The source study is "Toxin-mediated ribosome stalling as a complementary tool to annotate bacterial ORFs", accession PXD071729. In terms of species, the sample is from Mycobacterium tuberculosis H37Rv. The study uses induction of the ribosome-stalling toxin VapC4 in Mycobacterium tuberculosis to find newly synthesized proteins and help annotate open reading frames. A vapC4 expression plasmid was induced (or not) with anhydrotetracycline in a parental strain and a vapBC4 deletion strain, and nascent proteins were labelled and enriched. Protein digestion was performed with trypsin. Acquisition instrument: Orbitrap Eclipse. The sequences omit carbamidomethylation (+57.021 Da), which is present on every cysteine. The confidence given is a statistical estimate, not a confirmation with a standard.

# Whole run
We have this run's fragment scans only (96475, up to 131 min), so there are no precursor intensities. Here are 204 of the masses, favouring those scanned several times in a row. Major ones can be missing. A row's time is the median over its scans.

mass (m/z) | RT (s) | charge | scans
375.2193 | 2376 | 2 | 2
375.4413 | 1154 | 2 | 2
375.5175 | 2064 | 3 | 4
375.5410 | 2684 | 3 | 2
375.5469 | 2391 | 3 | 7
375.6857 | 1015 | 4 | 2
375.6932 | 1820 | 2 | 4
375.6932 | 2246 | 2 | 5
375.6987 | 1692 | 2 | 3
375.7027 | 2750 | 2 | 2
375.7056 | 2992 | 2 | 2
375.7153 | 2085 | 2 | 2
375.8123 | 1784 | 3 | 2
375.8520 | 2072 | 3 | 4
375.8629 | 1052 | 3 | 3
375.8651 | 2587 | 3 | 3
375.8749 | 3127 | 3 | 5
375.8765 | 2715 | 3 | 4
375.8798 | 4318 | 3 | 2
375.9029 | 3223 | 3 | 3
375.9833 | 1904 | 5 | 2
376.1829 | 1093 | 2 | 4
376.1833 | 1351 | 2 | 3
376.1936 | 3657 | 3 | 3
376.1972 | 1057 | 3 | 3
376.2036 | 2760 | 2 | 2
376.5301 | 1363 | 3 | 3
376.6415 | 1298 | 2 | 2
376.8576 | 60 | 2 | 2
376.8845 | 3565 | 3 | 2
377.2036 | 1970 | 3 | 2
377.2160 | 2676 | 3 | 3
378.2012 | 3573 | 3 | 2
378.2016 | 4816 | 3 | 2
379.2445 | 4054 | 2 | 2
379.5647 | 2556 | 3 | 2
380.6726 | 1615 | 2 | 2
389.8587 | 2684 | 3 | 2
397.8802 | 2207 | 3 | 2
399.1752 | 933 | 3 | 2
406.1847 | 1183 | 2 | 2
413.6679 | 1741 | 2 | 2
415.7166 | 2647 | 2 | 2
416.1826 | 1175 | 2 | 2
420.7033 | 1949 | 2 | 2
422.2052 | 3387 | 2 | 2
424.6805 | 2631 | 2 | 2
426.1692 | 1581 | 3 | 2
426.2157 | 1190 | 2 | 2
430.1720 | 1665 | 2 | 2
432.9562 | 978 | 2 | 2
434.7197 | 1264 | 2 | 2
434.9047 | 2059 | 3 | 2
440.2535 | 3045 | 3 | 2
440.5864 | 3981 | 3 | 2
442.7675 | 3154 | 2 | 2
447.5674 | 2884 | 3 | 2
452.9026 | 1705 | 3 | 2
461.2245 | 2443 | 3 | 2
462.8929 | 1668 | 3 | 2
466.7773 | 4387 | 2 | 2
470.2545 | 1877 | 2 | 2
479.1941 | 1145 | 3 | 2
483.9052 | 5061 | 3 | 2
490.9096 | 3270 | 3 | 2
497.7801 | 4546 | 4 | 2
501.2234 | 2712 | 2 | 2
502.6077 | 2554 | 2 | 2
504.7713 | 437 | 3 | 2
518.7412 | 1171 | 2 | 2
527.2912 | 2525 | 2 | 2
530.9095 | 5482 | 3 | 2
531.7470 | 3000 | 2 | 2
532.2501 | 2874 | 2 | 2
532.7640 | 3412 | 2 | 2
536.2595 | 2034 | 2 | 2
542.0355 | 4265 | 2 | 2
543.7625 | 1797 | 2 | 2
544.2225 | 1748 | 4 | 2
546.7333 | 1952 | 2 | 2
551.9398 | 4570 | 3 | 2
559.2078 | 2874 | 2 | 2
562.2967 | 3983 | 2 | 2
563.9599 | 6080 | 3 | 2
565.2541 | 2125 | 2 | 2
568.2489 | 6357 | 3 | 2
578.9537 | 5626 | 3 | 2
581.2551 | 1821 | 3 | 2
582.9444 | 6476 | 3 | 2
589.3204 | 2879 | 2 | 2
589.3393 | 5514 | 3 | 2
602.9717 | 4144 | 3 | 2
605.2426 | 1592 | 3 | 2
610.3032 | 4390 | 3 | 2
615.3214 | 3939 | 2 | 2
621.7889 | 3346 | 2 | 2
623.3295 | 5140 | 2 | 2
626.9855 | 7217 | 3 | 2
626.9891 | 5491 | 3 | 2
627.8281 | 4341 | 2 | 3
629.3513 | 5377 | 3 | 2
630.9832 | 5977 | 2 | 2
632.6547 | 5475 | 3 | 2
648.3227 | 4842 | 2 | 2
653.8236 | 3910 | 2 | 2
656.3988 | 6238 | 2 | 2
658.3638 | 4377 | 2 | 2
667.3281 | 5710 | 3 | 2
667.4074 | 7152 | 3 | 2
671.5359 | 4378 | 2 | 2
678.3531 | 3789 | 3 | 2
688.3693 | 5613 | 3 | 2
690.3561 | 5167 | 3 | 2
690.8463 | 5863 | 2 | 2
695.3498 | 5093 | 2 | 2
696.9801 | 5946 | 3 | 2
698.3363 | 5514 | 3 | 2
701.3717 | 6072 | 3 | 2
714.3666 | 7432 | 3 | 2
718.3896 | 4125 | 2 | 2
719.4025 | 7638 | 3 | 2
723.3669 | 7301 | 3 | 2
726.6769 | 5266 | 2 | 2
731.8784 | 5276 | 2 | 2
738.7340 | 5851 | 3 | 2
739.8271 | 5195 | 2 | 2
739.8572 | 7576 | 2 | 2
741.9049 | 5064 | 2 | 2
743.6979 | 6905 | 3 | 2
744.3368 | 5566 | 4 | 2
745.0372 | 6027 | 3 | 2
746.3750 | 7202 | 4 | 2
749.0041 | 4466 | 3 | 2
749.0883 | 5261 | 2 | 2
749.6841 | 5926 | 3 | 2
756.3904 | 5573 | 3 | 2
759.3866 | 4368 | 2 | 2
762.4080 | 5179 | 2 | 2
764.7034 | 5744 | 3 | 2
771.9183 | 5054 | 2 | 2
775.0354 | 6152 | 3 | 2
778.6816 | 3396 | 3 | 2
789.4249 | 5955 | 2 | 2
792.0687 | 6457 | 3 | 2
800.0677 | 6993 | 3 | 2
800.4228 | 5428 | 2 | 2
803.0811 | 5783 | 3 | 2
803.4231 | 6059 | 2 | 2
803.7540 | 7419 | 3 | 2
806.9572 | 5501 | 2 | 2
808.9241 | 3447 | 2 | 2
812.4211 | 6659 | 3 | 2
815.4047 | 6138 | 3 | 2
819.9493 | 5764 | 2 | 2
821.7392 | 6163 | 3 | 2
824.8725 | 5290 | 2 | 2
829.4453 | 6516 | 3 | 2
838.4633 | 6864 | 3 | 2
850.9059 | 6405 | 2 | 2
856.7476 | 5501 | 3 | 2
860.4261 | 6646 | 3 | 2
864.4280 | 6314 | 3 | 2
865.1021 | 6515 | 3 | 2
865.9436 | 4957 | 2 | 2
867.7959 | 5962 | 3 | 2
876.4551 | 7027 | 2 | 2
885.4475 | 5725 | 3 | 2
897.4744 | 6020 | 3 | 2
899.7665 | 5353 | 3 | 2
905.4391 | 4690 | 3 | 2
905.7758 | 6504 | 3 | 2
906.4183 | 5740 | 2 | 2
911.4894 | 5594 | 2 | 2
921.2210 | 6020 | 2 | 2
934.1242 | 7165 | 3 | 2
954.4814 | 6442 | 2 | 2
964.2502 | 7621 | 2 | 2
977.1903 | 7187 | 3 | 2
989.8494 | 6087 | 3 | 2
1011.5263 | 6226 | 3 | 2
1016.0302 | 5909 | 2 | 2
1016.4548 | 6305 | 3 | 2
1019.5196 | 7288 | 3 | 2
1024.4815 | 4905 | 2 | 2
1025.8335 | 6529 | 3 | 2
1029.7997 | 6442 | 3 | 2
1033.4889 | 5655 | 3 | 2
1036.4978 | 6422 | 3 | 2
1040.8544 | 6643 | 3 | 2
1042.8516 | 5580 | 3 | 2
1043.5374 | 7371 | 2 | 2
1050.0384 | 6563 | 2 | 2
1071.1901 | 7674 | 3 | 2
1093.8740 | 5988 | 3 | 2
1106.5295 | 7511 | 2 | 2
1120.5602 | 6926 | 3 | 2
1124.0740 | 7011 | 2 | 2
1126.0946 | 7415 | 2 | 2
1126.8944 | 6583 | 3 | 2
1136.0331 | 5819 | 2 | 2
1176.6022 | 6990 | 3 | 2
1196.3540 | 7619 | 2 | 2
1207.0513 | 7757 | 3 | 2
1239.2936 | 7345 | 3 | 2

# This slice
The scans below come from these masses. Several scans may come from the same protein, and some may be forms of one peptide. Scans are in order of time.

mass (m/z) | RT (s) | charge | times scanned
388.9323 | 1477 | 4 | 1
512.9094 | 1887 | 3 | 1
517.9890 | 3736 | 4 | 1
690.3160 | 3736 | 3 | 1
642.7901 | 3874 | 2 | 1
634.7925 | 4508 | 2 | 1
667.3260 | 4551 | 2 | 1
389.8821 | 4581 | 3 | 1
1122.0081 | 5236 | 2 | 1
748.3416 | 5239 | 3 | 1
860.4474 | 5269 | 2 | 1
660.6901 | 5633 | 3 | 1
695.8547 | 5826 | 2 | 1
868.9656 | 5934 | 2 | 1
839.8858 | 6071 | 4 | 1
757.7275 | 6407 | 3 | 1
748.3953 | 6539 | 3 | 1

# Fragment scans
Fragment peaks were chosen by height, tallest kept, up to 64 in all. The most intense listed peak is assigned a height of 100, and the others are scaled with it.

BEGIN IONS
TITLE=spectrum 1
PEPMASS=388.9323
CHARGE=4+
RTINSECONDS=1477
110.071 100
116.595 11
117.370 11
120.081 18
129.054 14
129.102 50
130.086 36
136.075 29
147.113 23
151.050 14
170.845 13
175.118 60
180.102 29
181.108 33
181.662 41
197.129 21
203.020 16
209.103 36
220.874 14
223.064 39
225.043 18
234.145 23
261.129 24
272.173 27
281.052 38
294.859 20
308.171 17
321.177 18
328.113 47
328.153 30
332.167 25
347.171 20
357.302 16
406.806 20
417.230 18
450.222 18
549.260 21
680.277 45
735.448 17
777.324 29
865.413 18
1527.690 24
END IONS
Likeliest peptide: LM(+15.99)AVHAHPDDESSK (very strong, 99%)
Peak annotations: 110.071 = Imm-H; 129.102 = y1-H2O; 328.113 = int PDD; 680.277 = y6; 130.086 = y1-NH3; 777.324 = y7; 332.167 = b3; 261.129 = b2; 147.113 = y1; 234.145 = y2; 197.129 = b2-CH4SO; 450.222 = y4; 321.177 = y3; 308.171 = int AVH

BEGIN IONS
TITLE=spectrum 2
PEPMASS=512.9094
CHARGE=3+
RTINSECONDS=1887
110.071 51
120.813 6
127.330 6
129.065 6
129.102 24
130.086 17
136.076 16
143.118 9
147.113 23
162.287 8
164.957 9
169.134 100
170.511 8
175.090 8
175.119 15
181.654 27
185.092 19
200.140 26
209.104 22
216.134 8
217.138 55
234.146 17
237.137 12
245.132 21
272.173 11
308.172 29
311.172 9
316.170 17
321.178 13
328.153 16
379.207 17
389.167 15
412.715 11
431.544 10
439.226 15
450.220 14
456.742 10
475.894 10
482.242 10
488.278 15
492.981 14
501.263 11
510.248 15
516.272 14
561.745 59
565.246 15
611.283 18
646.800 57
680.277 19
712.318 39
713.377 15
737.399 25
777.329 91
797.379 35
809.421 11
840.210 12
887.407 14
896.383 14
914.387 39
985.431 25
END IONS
Compared with scan 1, this peptide measures about 15.99 Da lighter. Recurring here: scan 1's y1, y2, y3, y4, y6 and y7. Shifted by that mass: that scan's b2 to 245.132, b3 to 316.170.
Likeliest peptide: LMAVHAHPDDESSK (very strong, 99%)
Peak annotations: 777.329 = y7; 561.745 = y10²⁺; 646.800 = y12²⁺; 217.138 = a2; 110.071 = Imm-H; 712.318 = y13²⁺; 914.387 = y8; 308.172 = int AVH; 985.431 = y9; 129.102 = y1-H2O; 147.113 = y1; 209.104 = int HA; 245.132 = b2; 680.277 = y6; 611.283 = y11²⁺; 130.086 = y1-NH3; 316.170 = b3; 234.146 = y2; 565.246 = y5; 389.167 = y7²⁺; 450.220 = y4; 896.383 = y8-H2O; 321.178 = y3; 237.137 = int VH; 216.134 = y2-H2O

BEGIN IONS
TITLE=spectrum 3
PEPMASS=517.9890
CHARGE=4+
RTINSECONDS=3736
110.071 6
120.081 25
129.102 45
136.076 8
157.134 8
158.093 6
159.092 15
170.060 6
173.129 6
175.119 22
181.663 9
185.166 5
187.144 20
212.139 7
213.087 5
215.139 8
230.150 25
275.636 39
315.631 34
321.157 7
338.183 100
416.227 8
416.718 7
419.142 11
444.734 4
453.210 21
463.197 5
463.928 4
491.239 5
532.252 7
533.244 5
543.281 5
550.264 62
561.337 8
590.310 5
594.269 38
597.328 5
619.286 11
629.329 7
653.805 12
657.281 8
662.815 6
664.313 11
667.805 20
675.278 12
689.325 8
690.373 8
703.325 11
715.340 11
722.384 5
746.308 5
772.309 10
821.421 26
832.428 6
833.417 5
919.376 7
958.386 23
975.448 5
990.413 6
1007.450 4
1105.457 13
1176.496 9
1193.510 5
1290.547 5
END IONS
Likeliest peptide: TKWDAGCRPDFANPDYR (very strong, 99%)
Peak annotations: 338.183 = y2; 550.264 = y4; 275.636 = y4²⁺; 594.269 = b10²⁺; 120.081 = Imm-F; 230.150 = b2; 175.119 = y1; 453.210 = y3; 667.805 = b11²⁺; 159.092 = Imm-W; 664.313 = y5; 703.325 = b12²⁺; 416.227 = b3; 136.076 = Imm-Y; 532.252 = y4-H2O; 321.157 = y2-NH3; 212.139 = b2-H2O; 158.093 = y1-NH3; 975.448 = b8; 213.087 = int PD

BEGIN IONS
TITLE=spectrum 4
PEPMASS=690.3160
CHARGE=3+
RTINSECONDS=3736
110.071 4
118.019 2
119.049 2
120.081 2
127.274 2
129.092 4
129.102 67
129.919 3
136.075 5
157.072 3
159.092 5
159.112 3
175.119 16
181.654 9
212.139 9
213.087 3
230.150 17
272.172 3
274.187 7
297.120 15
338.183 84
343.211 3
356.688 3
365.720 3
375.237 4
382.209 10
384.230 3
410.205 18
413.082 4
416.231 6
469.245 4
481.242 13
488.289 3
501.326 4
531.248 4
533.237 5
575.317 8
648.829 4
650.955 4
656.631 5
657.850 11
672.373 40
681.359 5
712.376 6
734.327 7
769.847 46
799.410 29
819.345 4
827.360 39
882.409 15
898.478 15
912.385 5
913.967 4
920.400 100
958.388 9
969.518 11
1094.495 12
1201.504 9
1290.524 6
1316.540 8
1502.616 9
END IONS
Same neutral mass as scan 3, at another charge and at about the same time. Recurring here: scan 3's b2, b3, y1 and y2.
Likeliest peptide: TKWDAGCRPDFANPDYR (very strong, 99%)
Peak annotations: 920.400 = y15²⁺; 338.183 = y2; 769.847 = y13²⁺; 827.360 = y14²⁺; 230.150 = b2; 175.119 = y1; 882.409 = y7; 1094.495 = y9; 212.139 = b2-H2O; 734.327 = y12²⁺; 416.231 = b3; 159.092 = Imm-W; 656.631 = y16³⁺; 136.075 = Imm-Y; 533.237 = y4-NH3; 819.345 = b7; 213.087 = int PD; 120.081 = Imm-F

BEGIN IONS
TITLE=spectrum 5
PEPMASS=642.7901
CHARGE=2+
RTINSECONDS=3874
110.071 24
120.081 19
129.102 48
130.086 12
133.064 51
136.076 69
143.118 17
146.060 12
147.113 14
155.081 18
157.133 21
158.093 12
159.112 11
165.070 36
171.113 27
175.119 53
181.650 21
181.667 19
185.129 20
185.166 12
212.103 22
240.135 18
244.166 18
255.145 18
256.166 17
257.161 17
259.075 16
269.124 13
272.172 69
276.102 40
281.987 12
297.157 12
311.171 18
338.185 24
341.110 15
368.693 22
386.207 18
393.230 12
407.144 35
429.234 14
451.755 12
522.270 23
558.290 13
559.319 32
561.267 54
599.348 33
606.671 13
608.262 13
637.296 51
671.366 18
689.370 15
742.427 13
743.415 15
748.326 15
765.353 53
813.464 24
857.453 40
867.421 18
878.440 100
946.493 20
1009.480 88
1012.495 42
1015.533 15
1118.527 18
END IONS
Likeliest peptide: M(+15.99)QMLQDEFAR (very strong, 99%)
Peak annotations: 878.440 = y7; 1009.480 = y8; 765.353 = y6; 175.119 = y1; 637.296 = y5; 276.102 = b2; 407.144 = b3; 522.270 = y4; 212.103 = b2-CH4SO; 120.081 = Imm-F; 259.075 = b2-NH3; 748.326 = y6-NH3; 393.230 = y3; 158.093 = y1-NH3

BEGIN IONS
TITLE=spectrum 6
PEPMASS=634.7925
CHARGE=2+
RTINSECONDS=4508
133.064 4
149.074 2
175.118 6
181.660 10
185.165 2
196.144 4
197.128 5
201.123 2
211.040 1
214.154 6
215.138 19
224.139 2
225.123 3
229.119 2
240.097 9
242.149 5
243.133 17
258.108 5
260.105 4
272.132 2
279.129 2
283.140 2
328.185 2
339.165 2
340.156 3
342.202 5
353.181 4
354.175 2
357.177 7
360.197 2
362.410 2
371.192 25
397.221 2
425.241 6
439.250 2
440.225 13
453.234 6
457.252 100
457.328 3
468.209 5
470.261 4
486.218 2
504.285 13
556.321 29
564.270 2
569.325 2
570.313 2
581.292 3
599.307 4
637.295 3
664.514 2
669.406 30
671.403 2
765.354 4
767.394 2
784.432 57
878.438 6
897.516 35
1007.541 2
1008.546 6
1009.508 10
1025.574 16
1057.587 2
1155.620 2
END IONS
Compared with scan 5, the neutral mass is about 16.00 Da lighter. Shared peaks include that scan's y1, y5, y6 and y7. Moved by the same mass: scan 5's b2 to 260.105.
Likeliest peptide: MQMLQDEFAR (strong, 90%)
Peak annotations: 175.118 = y1; 878.438 = y7; 260.105 = b2; 765.354 = y6; 637.295 = y5; 486.218 = b4-H2O
Probable second peptide in the scan: LEQLDLVPANR (2+), giving 243.133 = b2; 360.197 = y3; 371.192 = b3; 457.252 = y4; 556.321 = y5; 599.307 = b5; 669.406 = y6; 784.432 = y7; 897.516 = y8; 1025.574 = y9

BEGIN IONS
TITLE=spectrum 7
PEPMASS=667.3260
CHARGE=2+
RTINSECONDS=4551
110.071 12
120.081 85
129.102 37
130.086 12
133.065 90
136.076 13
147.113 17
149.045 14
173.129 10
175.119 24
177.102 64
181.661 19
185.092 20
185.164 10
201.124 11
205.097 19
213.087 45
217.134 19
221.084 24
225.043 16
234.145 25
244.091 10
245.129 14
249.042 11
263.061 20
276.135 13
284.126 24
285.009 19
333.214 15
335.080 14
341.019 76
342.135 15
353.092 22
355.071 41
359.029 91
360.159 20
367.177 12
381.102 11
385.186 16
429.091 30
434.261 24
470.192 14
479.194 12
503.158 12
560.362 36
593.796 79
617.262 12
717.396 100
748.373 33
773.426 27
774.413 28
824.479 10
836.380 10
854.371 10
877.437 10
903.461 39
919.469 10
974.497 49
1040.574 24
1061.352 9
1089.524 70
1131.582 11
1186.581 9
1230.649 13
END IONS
Likeliest peptide: FPDAGEPWTVSK (very strong, 99%)
Peak annotations: 717.396 = y6; 120.081 = Imm-F; 593.796 = y11²⁺; 1089.524 = y10; 974.497 = y9; 903.461 = y8; 129.102 = y1-H2O; 234.145 = y2; 434.261 = y4; 284.126 = int PDA; 360.159 = b3; 217.134 = a2; 147.113 = y1; 385.186 = int PWT; 333.214 = y3; 245.129 = b2; 470.192 = int PDAGE; 130.086 = y1-NH3; 617.262 = b6; 367.177 = int PWT-H2O; 1186.581 = y11

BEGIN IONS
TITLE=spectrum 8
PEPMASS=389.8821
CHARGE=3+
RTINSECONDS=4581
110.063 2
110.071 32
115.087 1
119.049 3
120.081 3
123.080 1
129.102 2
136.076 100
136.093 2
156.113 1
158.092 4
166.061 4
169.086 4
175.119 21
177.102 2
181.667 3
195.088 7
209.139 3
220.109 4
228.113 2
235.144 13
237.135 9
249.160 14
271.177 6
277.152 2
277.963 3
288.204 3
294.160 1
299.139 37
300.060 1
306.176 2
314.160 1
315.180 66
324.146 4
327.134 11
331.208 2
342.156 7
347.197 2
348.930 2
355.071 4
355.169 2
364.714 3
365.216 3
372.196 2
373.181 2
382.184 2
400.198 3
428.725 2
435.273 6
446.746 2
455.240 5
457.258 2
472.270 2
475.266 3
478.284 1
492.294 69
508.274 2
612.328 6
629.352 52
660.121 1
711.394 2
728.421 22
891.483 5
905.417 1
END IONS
Likeliest peptide: LYYVHGFLR (very strong, 99%)
Peak annotations: 136.076 = Imm-Y; 492.294 = y4; 315.180 = y5²⁺; 629.352 = y5; 299.139 = int YY-CO; 110.071 = Imm-H; 728.421 = y6; 175.119 = y1; 249.160 = a2; 327.134 = int YY; 237.135 = int VH; 342.156 = int HGF; 195.088 = int HG; 435.273 = y3; 612.328 = y5-NH3; 271.177 = y2-NH3; 455.240 = int HGFL; 891.483 = y7; 158.092 = y1-NH3; 209.139 = int VH-CO; 400.198 = int YVH; 475.266 = y4-NH3; 364.714 = y6²⁺; 288.204 = y2; 120.081 = Imm-F; 277.152 = b2; 711.394 = y6-NH3; 136.093 = y2-NH3²⁺

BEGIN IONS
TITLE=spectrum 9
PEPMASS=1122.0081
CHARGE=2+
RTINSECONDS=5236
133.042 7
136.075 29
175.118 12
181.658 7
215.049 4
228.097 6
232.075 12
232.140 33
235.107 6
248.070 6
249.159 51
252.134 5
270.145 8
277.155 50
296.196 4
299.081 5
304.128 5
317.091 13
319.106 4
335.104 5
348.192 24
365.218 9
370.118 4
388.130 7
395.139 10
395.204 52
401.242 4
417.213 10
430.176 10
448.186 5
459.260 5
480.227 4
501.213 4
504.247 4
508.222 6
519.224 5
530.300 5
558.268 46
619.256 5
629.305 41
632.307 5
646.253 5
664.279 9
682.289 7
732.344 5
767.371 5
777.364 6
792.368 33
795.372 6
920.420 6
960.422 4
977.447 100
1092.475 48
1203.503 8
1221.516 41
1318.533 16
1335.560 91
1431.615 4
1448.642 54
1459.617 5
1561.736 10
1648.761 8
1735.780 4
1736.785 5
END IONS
Likeliest peptide: LYACSSLLNEDGQYAYYGR (very strong, 99%)
Peak annotations: 977.447 = y8; 1335.560 = y11; 1448.642 = y12; 395.204 = y3; 249.159 = a2; 277.155 = b2; 1092.475 = y9; 558.268 = y4; 1221.516 = y10; 629.305 = y5; 792.368 = y6; 232.140 = y2; 136.075 = Imm-Y; 348.192 = b3; 1318.533 = y11-NH3; 317.091 = int CSS-H2O; 175.118 = y1; 232.075 = int AC; 395.139 = int YAC; 1561.736 = y13; 664.279 = b6-H2O; 1648.761 = y14; 1203.503 = y10-H2O; 682.289 = b6; 133.042 = Imm-C(cam); 777.364 = b7-H2O; 795.372 = b7; 920.420 = y7; 248.070 = int CS; 235.107 = int YA; 508.222 = b4; 335.104 = int CSS; 1736.785 = y15 13C; 448.186 = int CSSL; 767.371 = a7; 480.227 = a4; 319.106 = int ACS; 1735.780 = y15; 1431.615 = y12-NH3; 401.242 = int SSLL; 960.422 = y8-NH3

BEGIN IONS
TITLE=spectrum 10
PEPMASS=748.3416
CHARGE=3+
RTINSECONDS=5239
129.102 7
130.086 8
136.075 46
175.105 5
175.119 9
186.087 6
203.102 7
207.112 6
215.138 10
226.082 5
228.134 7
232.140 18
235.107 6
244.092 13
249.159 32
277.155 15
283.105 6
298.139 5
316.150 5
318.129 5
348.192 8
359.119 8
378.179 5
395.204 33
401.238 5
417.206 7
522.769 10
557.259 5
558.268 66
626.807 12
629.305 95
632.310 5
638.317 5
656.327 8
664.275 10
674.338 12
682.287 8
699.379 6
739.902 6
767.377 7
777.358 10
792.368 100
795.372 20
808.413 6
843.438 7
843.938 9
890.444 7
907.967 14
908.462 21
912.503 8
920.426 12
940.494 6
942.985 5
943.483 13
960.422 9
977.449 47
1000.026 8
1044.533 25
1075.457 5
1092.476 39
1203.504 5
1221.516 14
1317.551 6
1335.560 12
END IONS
The same neutral mass as scan 9, in a different charge state and at about the same time. Shared peaks include scan 9's y4, y5, y6, y7, y8, y9, y10 and y11.
Likeliest peptide: LYACSSLLNEDGQYAYYGR (very strong, 99%)
Peak annotations: 792.368 = y6; 629.305 = y5; 558.268 = y4; 977.449 = y8; 136.075 = Imm-Y; 1092.476 = y9; 395.204 = y3; 249.159 = a2; 908.462 = b8; 795.372 = b7; 232.140 = y2; 277.155 = b2; 1221.516 = y10; 244.092 = int NE; 1335.560 = y11; 920.426 = y7; 777.358 = b7-H2O; 664.275 = b6-H2O; 175.119 = y1; 960.422 = y8-NH3; 359.119 = int NED; 682.287 = b6; 348.192 = b3; 890.444 = b8-H2O; 767.377 = a7; 228.134 = int LN; 1317.551 = y11-H2O; 207.112 = int YA-CO; 235.107 = int YA; 186.087 = int GQ; 226.082 = int NE-H2O; 378.179 = y3-NH3; 401.238 = int SSLL; 1075.457 = y9-NH3; 1203.504 = y10-H2O

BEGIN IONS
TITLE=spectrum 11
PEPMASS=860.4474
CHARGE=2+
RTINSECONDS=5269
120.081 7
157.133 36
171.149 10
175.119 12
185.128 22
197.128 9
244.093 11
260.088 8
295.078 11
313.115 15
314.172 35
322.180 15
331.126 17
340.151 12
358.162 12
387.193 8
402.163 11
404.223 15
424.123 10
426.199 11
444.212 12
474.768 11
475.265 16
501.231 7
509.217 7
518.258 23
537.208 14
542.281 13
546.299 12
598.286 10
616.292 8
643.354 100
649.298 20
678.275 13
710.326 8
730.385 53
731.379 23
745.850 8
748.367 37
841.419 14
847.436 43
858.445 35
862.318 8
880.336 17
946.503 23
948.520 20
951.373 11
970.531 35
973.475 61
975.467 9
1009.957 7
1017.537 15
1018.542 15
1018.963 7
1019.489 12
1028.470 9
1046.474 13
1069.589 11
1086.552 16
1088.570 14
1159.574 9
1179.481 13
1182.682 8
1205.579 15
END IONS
Likeliest peptide: unassigned
Seems to contain ions of: GDGTITAGSASQISDGAAAVVVMNQEK (3+), giving 331.126 = b4; 444.212 = b5; 518.258 = y4; 616.292 = b7; 649.298 = y5; 748.367 = y6; 847.436 = y7; 946.503 = y8; 1017.537 = y9; 1046.474 = b12; 1088.570 = y10

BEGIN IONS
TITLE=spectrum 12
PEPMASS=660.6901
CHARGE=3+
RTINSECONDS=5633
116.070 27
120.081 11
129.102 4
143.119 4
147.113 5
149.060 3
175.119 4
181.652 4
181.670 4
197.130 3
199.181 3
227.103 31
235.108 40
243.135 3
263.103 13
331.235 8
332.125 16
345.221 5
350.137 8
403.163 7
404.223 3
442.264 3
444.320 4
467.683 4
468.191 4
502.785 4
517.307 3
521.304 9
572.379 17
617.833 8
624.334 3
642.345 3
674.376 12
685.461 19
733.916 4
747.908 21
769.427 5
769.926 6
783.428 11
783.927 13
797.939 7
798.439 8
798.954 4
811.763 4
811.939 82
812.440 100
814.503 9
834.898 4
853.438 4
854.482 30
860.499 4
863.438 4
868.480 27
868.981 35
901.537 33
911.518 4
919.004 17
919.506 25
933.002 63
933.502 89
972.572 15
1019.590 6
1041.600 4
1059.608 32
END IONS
Likeliest peptide: SRIPARPPETELFAGIEP (very strong, 99%)
Peak annotations: 812.440 = b15²⁺ 13C; 933.502 = b17²⁺ 13C; 811.939 = b15²⁺; 933.002 = b17²⁺; 868.981 = b16²⁺ 13C; 227.103 = y2-H2O; 116.070 = y1; 868.480 = b16²⁺; 747.908 = b13²⁺; 783.927 = b14²⁺ 13C; 674.376 = b12²⁺; 783.428 = b14²⁺; 120.081 = Imm-F; 617.833 = b11²⁺; 502.785 = b9²⁺
Probable second peptide in the scan: DFSASELGAIAIK (2+), giving 147.113 = y1; 263.103 = b2; 331.235 = y3; 350.137 = b3; 444.320 = y4; 572.379 = y6; 685.461 = y7; 814.503 = y8; 901.537 = y9; 972.572 = y10; 1059.608 = y11

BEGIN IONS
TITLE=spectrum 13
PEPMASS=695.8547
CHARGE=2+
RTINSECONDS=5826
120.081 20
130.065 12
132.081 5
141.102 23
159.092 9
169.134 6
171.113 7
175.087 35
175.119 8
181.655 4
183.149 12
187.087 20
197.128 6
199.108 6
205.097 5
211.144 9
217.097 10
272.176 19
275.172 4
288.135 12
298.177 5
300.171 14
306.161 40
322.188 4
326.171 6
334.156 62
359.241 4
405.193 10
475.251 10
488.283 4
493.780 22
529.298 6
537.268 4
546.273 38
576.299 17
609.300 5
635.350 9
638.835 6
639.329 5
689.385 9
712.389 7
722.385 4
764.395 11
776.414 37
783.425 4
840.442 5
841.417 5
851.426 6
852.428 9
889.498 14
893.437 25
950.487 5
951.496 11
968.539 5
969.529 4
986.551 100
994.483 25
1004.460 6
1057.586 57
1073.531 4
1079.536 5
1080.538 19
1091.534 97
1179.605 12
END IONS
Likeliest peptide: LWPTEEFELAR (very strong, 99%)
Peak annotations: 1091.534 = y9; 546.273 = y9²⁺; 893.437 = y7; 994.483 = y8; 120.081 = Imm-F; 272.176 = a2; 300.171 = b2; 764.395 = y6; 635.350 = y5; 159.092 = Imm-W; 175.119 = y1; 609.300 = b5-H2O; 359.241 = y3; 488.283 = y4; 537.268 = y9-H2O²⁺; 1073.531 = y9-H2O
Probable second peptide in the scan: FWAPLSLTAEQK (2+), giving 275.172 = y2; 334.156 = b2; 405.193 = b3; 475.251 = y4; 576.299 = y5; 689.385 = y6; 776.414 = y7; 889.498 = y8; 986.551 = y9; 1057.586 = y10

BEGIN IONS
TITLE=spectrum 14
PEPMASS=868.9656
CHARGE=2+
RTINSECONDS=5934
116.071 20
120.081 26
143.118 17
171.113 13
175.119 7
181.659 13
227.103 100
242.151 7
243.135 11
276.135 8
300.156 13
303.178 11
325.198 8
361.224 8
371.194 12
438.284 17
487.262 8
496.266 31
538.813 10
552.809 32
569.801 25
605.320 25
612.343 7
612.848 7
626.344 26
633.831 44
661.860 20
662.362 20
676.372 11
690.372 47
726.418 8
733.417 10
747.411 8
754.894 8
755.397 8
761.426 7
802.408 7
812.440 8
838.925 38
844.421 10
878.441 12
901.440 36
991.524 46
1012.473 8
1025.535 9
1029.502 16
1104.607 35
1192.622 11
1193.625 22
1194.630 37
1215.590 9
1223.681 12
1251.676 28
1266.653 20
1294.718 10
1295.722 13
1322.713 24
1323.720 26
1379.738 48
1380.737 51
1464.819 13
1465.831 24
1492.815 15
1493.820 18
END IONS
Against scan 12, this peptide measures about 243.13 Da lighter. The peaks in common include scan 12's y1. Moved by the same mass, divided by the ion's charge: that scan's b11²⁺ to 496.266 (b9²⁺ here), b12²⁺ to 552.809 (b10²⁺ here), b13²⁺ to 626.344 (b11²⁺ here), b14²⁺ to 661.860 (b12²⁺ here), b15²⁺ to 690.372 (b13²⁺ here).
Likeliest peptide: IPARPPETELFAGIEP (very strong, 99%)
Peak annotations: 227.103 = y2-H2O; 1380.737 = b13 13C; 1379.738 = b13; 690.372 = b13²⁺; 991.524 = b9; 1104.607 = b10; 552.809 = b10²⁺; 496.266 = b9²⁺; 1251.676 = b11; 120.081 = Imm-F; 1323.720 = b12 13C; 626.344 = b11²⁺; 1322.713 = b12; 662.362 = b12²⁺ 13C; 116.071 = y1; 661.860 = b12²⁺; 1493.820 = b14 13C; 143.118 = int GI-CO; 438.284 = b4; 1492.815 = b14; 1295.722 = a12 13C; 300.156 = int GIE; 171.113 = int GI; 1464.819 = a14; 371.194 = int AGIE; 1223.681 = a11; 243.135 = int EL; 1294.718 = a12; 755.397 = y14-H2O²⁺ 13C; 754.894 = y14-H2O²⁺; 276.135 = int FAG; 487.262 = b9-H2O²⁺; 325.198 = int PAR; 761.426 = b7; 242.151 = int AGI

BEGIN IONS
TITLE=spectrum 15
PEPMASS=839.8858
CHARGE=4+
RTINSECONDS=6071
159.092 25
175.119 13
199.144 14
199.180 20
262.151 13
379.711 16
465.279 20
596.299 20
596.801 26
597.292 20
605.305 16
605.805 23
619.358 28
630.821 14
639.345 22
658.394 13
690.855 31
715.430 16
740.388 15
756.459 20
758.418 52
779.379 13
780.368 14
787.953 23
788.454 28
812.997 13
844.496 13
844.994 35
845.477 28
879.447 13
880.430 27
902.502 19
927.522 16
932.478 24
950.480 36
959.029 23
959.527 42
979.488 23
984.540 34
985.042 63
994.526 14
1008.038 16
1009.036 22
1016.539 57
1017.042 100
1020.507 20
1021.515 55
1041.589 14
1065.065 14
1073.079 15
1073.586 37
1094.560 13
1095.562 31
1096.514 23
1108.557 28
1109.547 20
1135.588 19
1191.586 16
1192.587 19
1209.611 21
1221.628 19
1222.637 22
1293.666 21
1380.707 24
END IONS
Likeliest peptide: none found

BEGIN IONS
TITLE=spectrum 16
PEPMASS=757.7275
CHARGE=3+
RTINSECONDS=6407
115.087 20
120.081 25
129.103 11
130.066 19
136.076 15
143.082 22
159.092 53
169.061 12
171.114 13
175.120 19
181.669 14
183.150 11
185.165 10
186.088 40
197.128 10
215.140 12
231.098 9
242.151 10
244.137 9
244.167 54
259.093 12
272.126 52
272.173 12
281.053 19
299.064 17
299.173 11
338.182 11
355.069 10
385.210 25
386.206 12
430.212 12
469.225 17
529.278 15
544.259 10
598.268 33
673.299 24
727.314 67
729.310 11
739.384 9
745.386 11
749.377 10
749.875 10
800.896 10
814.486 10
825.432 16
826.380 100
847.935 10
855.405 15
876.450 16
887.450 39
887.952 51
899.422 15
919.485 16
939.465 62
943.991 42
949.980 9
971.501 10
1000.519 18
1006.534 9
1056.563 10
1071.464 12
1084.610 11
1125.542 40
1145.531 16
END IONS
Likeliest peptide: AAEILGVEHTW(+31.99)LGFVDSGLPK (very weak, 35%)
Peak annotations: 244.167 = y2; 159.092 = Imm-W; 272.126 = b3; 887.952 = y16²⁺ 13C; 943.991 = y17²⁺; 887.450 = y16²⁺; 120.081 = Imm-F; 385.210 = b4; 143.082 = b2; 115.087 = a2; 919.485 = y9; 129.103 = y1-H2O; 800.896 = y14-NH3²⁺; 242.151 = y5-H2O²⁺

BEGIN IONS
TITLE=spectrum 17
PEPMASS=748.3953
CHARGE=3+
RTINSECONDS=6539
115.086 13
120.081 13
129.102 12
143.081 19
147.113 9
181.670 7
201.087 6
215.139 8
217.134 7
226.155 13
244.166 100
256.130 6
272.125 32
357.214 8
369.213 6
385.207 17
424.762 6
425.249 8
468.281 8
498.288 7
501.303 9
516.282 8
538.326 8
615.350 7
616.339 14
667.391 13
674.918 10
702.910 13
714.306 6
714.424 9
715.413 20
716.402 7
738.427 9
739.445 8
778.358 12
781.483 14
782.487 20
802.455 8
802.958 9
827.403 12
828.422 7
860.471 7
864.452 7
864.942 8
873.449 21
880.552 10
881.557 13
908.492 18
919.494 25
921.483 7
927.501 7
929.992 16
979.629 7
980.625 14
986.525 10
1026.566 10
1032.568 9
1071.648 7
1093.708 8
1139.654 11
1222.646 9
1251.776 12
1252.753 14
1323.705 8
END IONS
Likeliest peptide: AAEILGVEHTW(+3.99)LGFVDSGLPK (strong, 90%)
Peak annotations: 244.166 = y2; 272.125 = b3; 919.494 = y9; 873.449 = y16²⁺; 143.081 = b2; 385.207 = b4; 929.992 = y17²⁺; 616.339 = y6; 226.155 = y2-H2O; 115.086 = a2; 120.081 = Imm-F; 129.102 = y1-H2O; 986.525 = y18²⁺; 1222.646 = y11; 147.113 = y1; 501.303 = y5; 1032.568 = y10; 864.942 = y16-NH3²⁺; 1323.705 = y12; 357.214 = a4; 498.288 = b5; 921.483 = y17-NH3²⁺; 864.452 = y16-H2O²⁺; 201.087 = int AE

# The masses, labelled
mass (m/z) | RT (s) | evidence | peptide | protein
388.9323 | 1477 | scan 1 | LM(+15.99)AVHAHPDDESSK | mca
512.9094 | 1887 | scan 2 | LMAVHAHPDDESSK | mca
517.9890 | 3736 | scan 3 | TKWDAGCRPDFANPDYR | Conserved protein (I6Y946)
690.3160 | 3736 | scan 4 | TKWDAGCRPDFANPDYR | Conserved protein (I6Y946)
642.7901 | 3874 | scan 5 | M(+15.99)QMLQDEFAR | mca
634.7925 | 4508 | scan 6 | MQMLQDEFAR | mca
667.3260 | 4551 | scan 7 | FPDAGEPWTVSK | mca
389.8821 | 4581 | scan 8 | LYYVHGFLR | mca
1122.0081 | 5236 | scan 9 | LYACSSLLNEDGQYAYYGR | Conserved protein (I6Y946)
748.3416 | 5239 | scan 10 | LYACSSLLNEDGQYAYYGR | Conserved protein (I6Y946)
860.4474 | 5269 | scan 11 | no label | -
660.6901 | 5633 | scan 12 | SRIPARPPETELFAGIEP | mca
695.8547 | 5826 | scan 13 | LWPTEEFELAR | mca
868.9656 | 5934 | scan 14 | IPARPPETELFAGIEP | mca
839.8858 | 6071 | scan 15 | no label | -
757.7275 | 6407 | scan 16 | AAEILGVEHTW(+31.99)LGFVDSGLPK (only a guess) | mca, if the peptide is right
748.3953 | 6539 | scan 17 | AAEILGVEHTW(+3.99)LGFVDSGLPK | mca

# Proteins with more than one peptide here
- Scans 1, 2, 5, 6, 7, 8, 12, 13, 14 and 17: 8 peptides of Mycothiol S-conjugate amidase (mca, P9WJN1). These scans cover residues 6-19, 72-92, 162-182, 185-194 and 260-288 of its 288 residues. Scan 16 may belong here too.
- Scans 3, 4, 9 and 10: 2 peptides of Conserved protein (Rv0925c, I6Y946). These scans cover residues 117-135 and 229-245 of its 245 residues.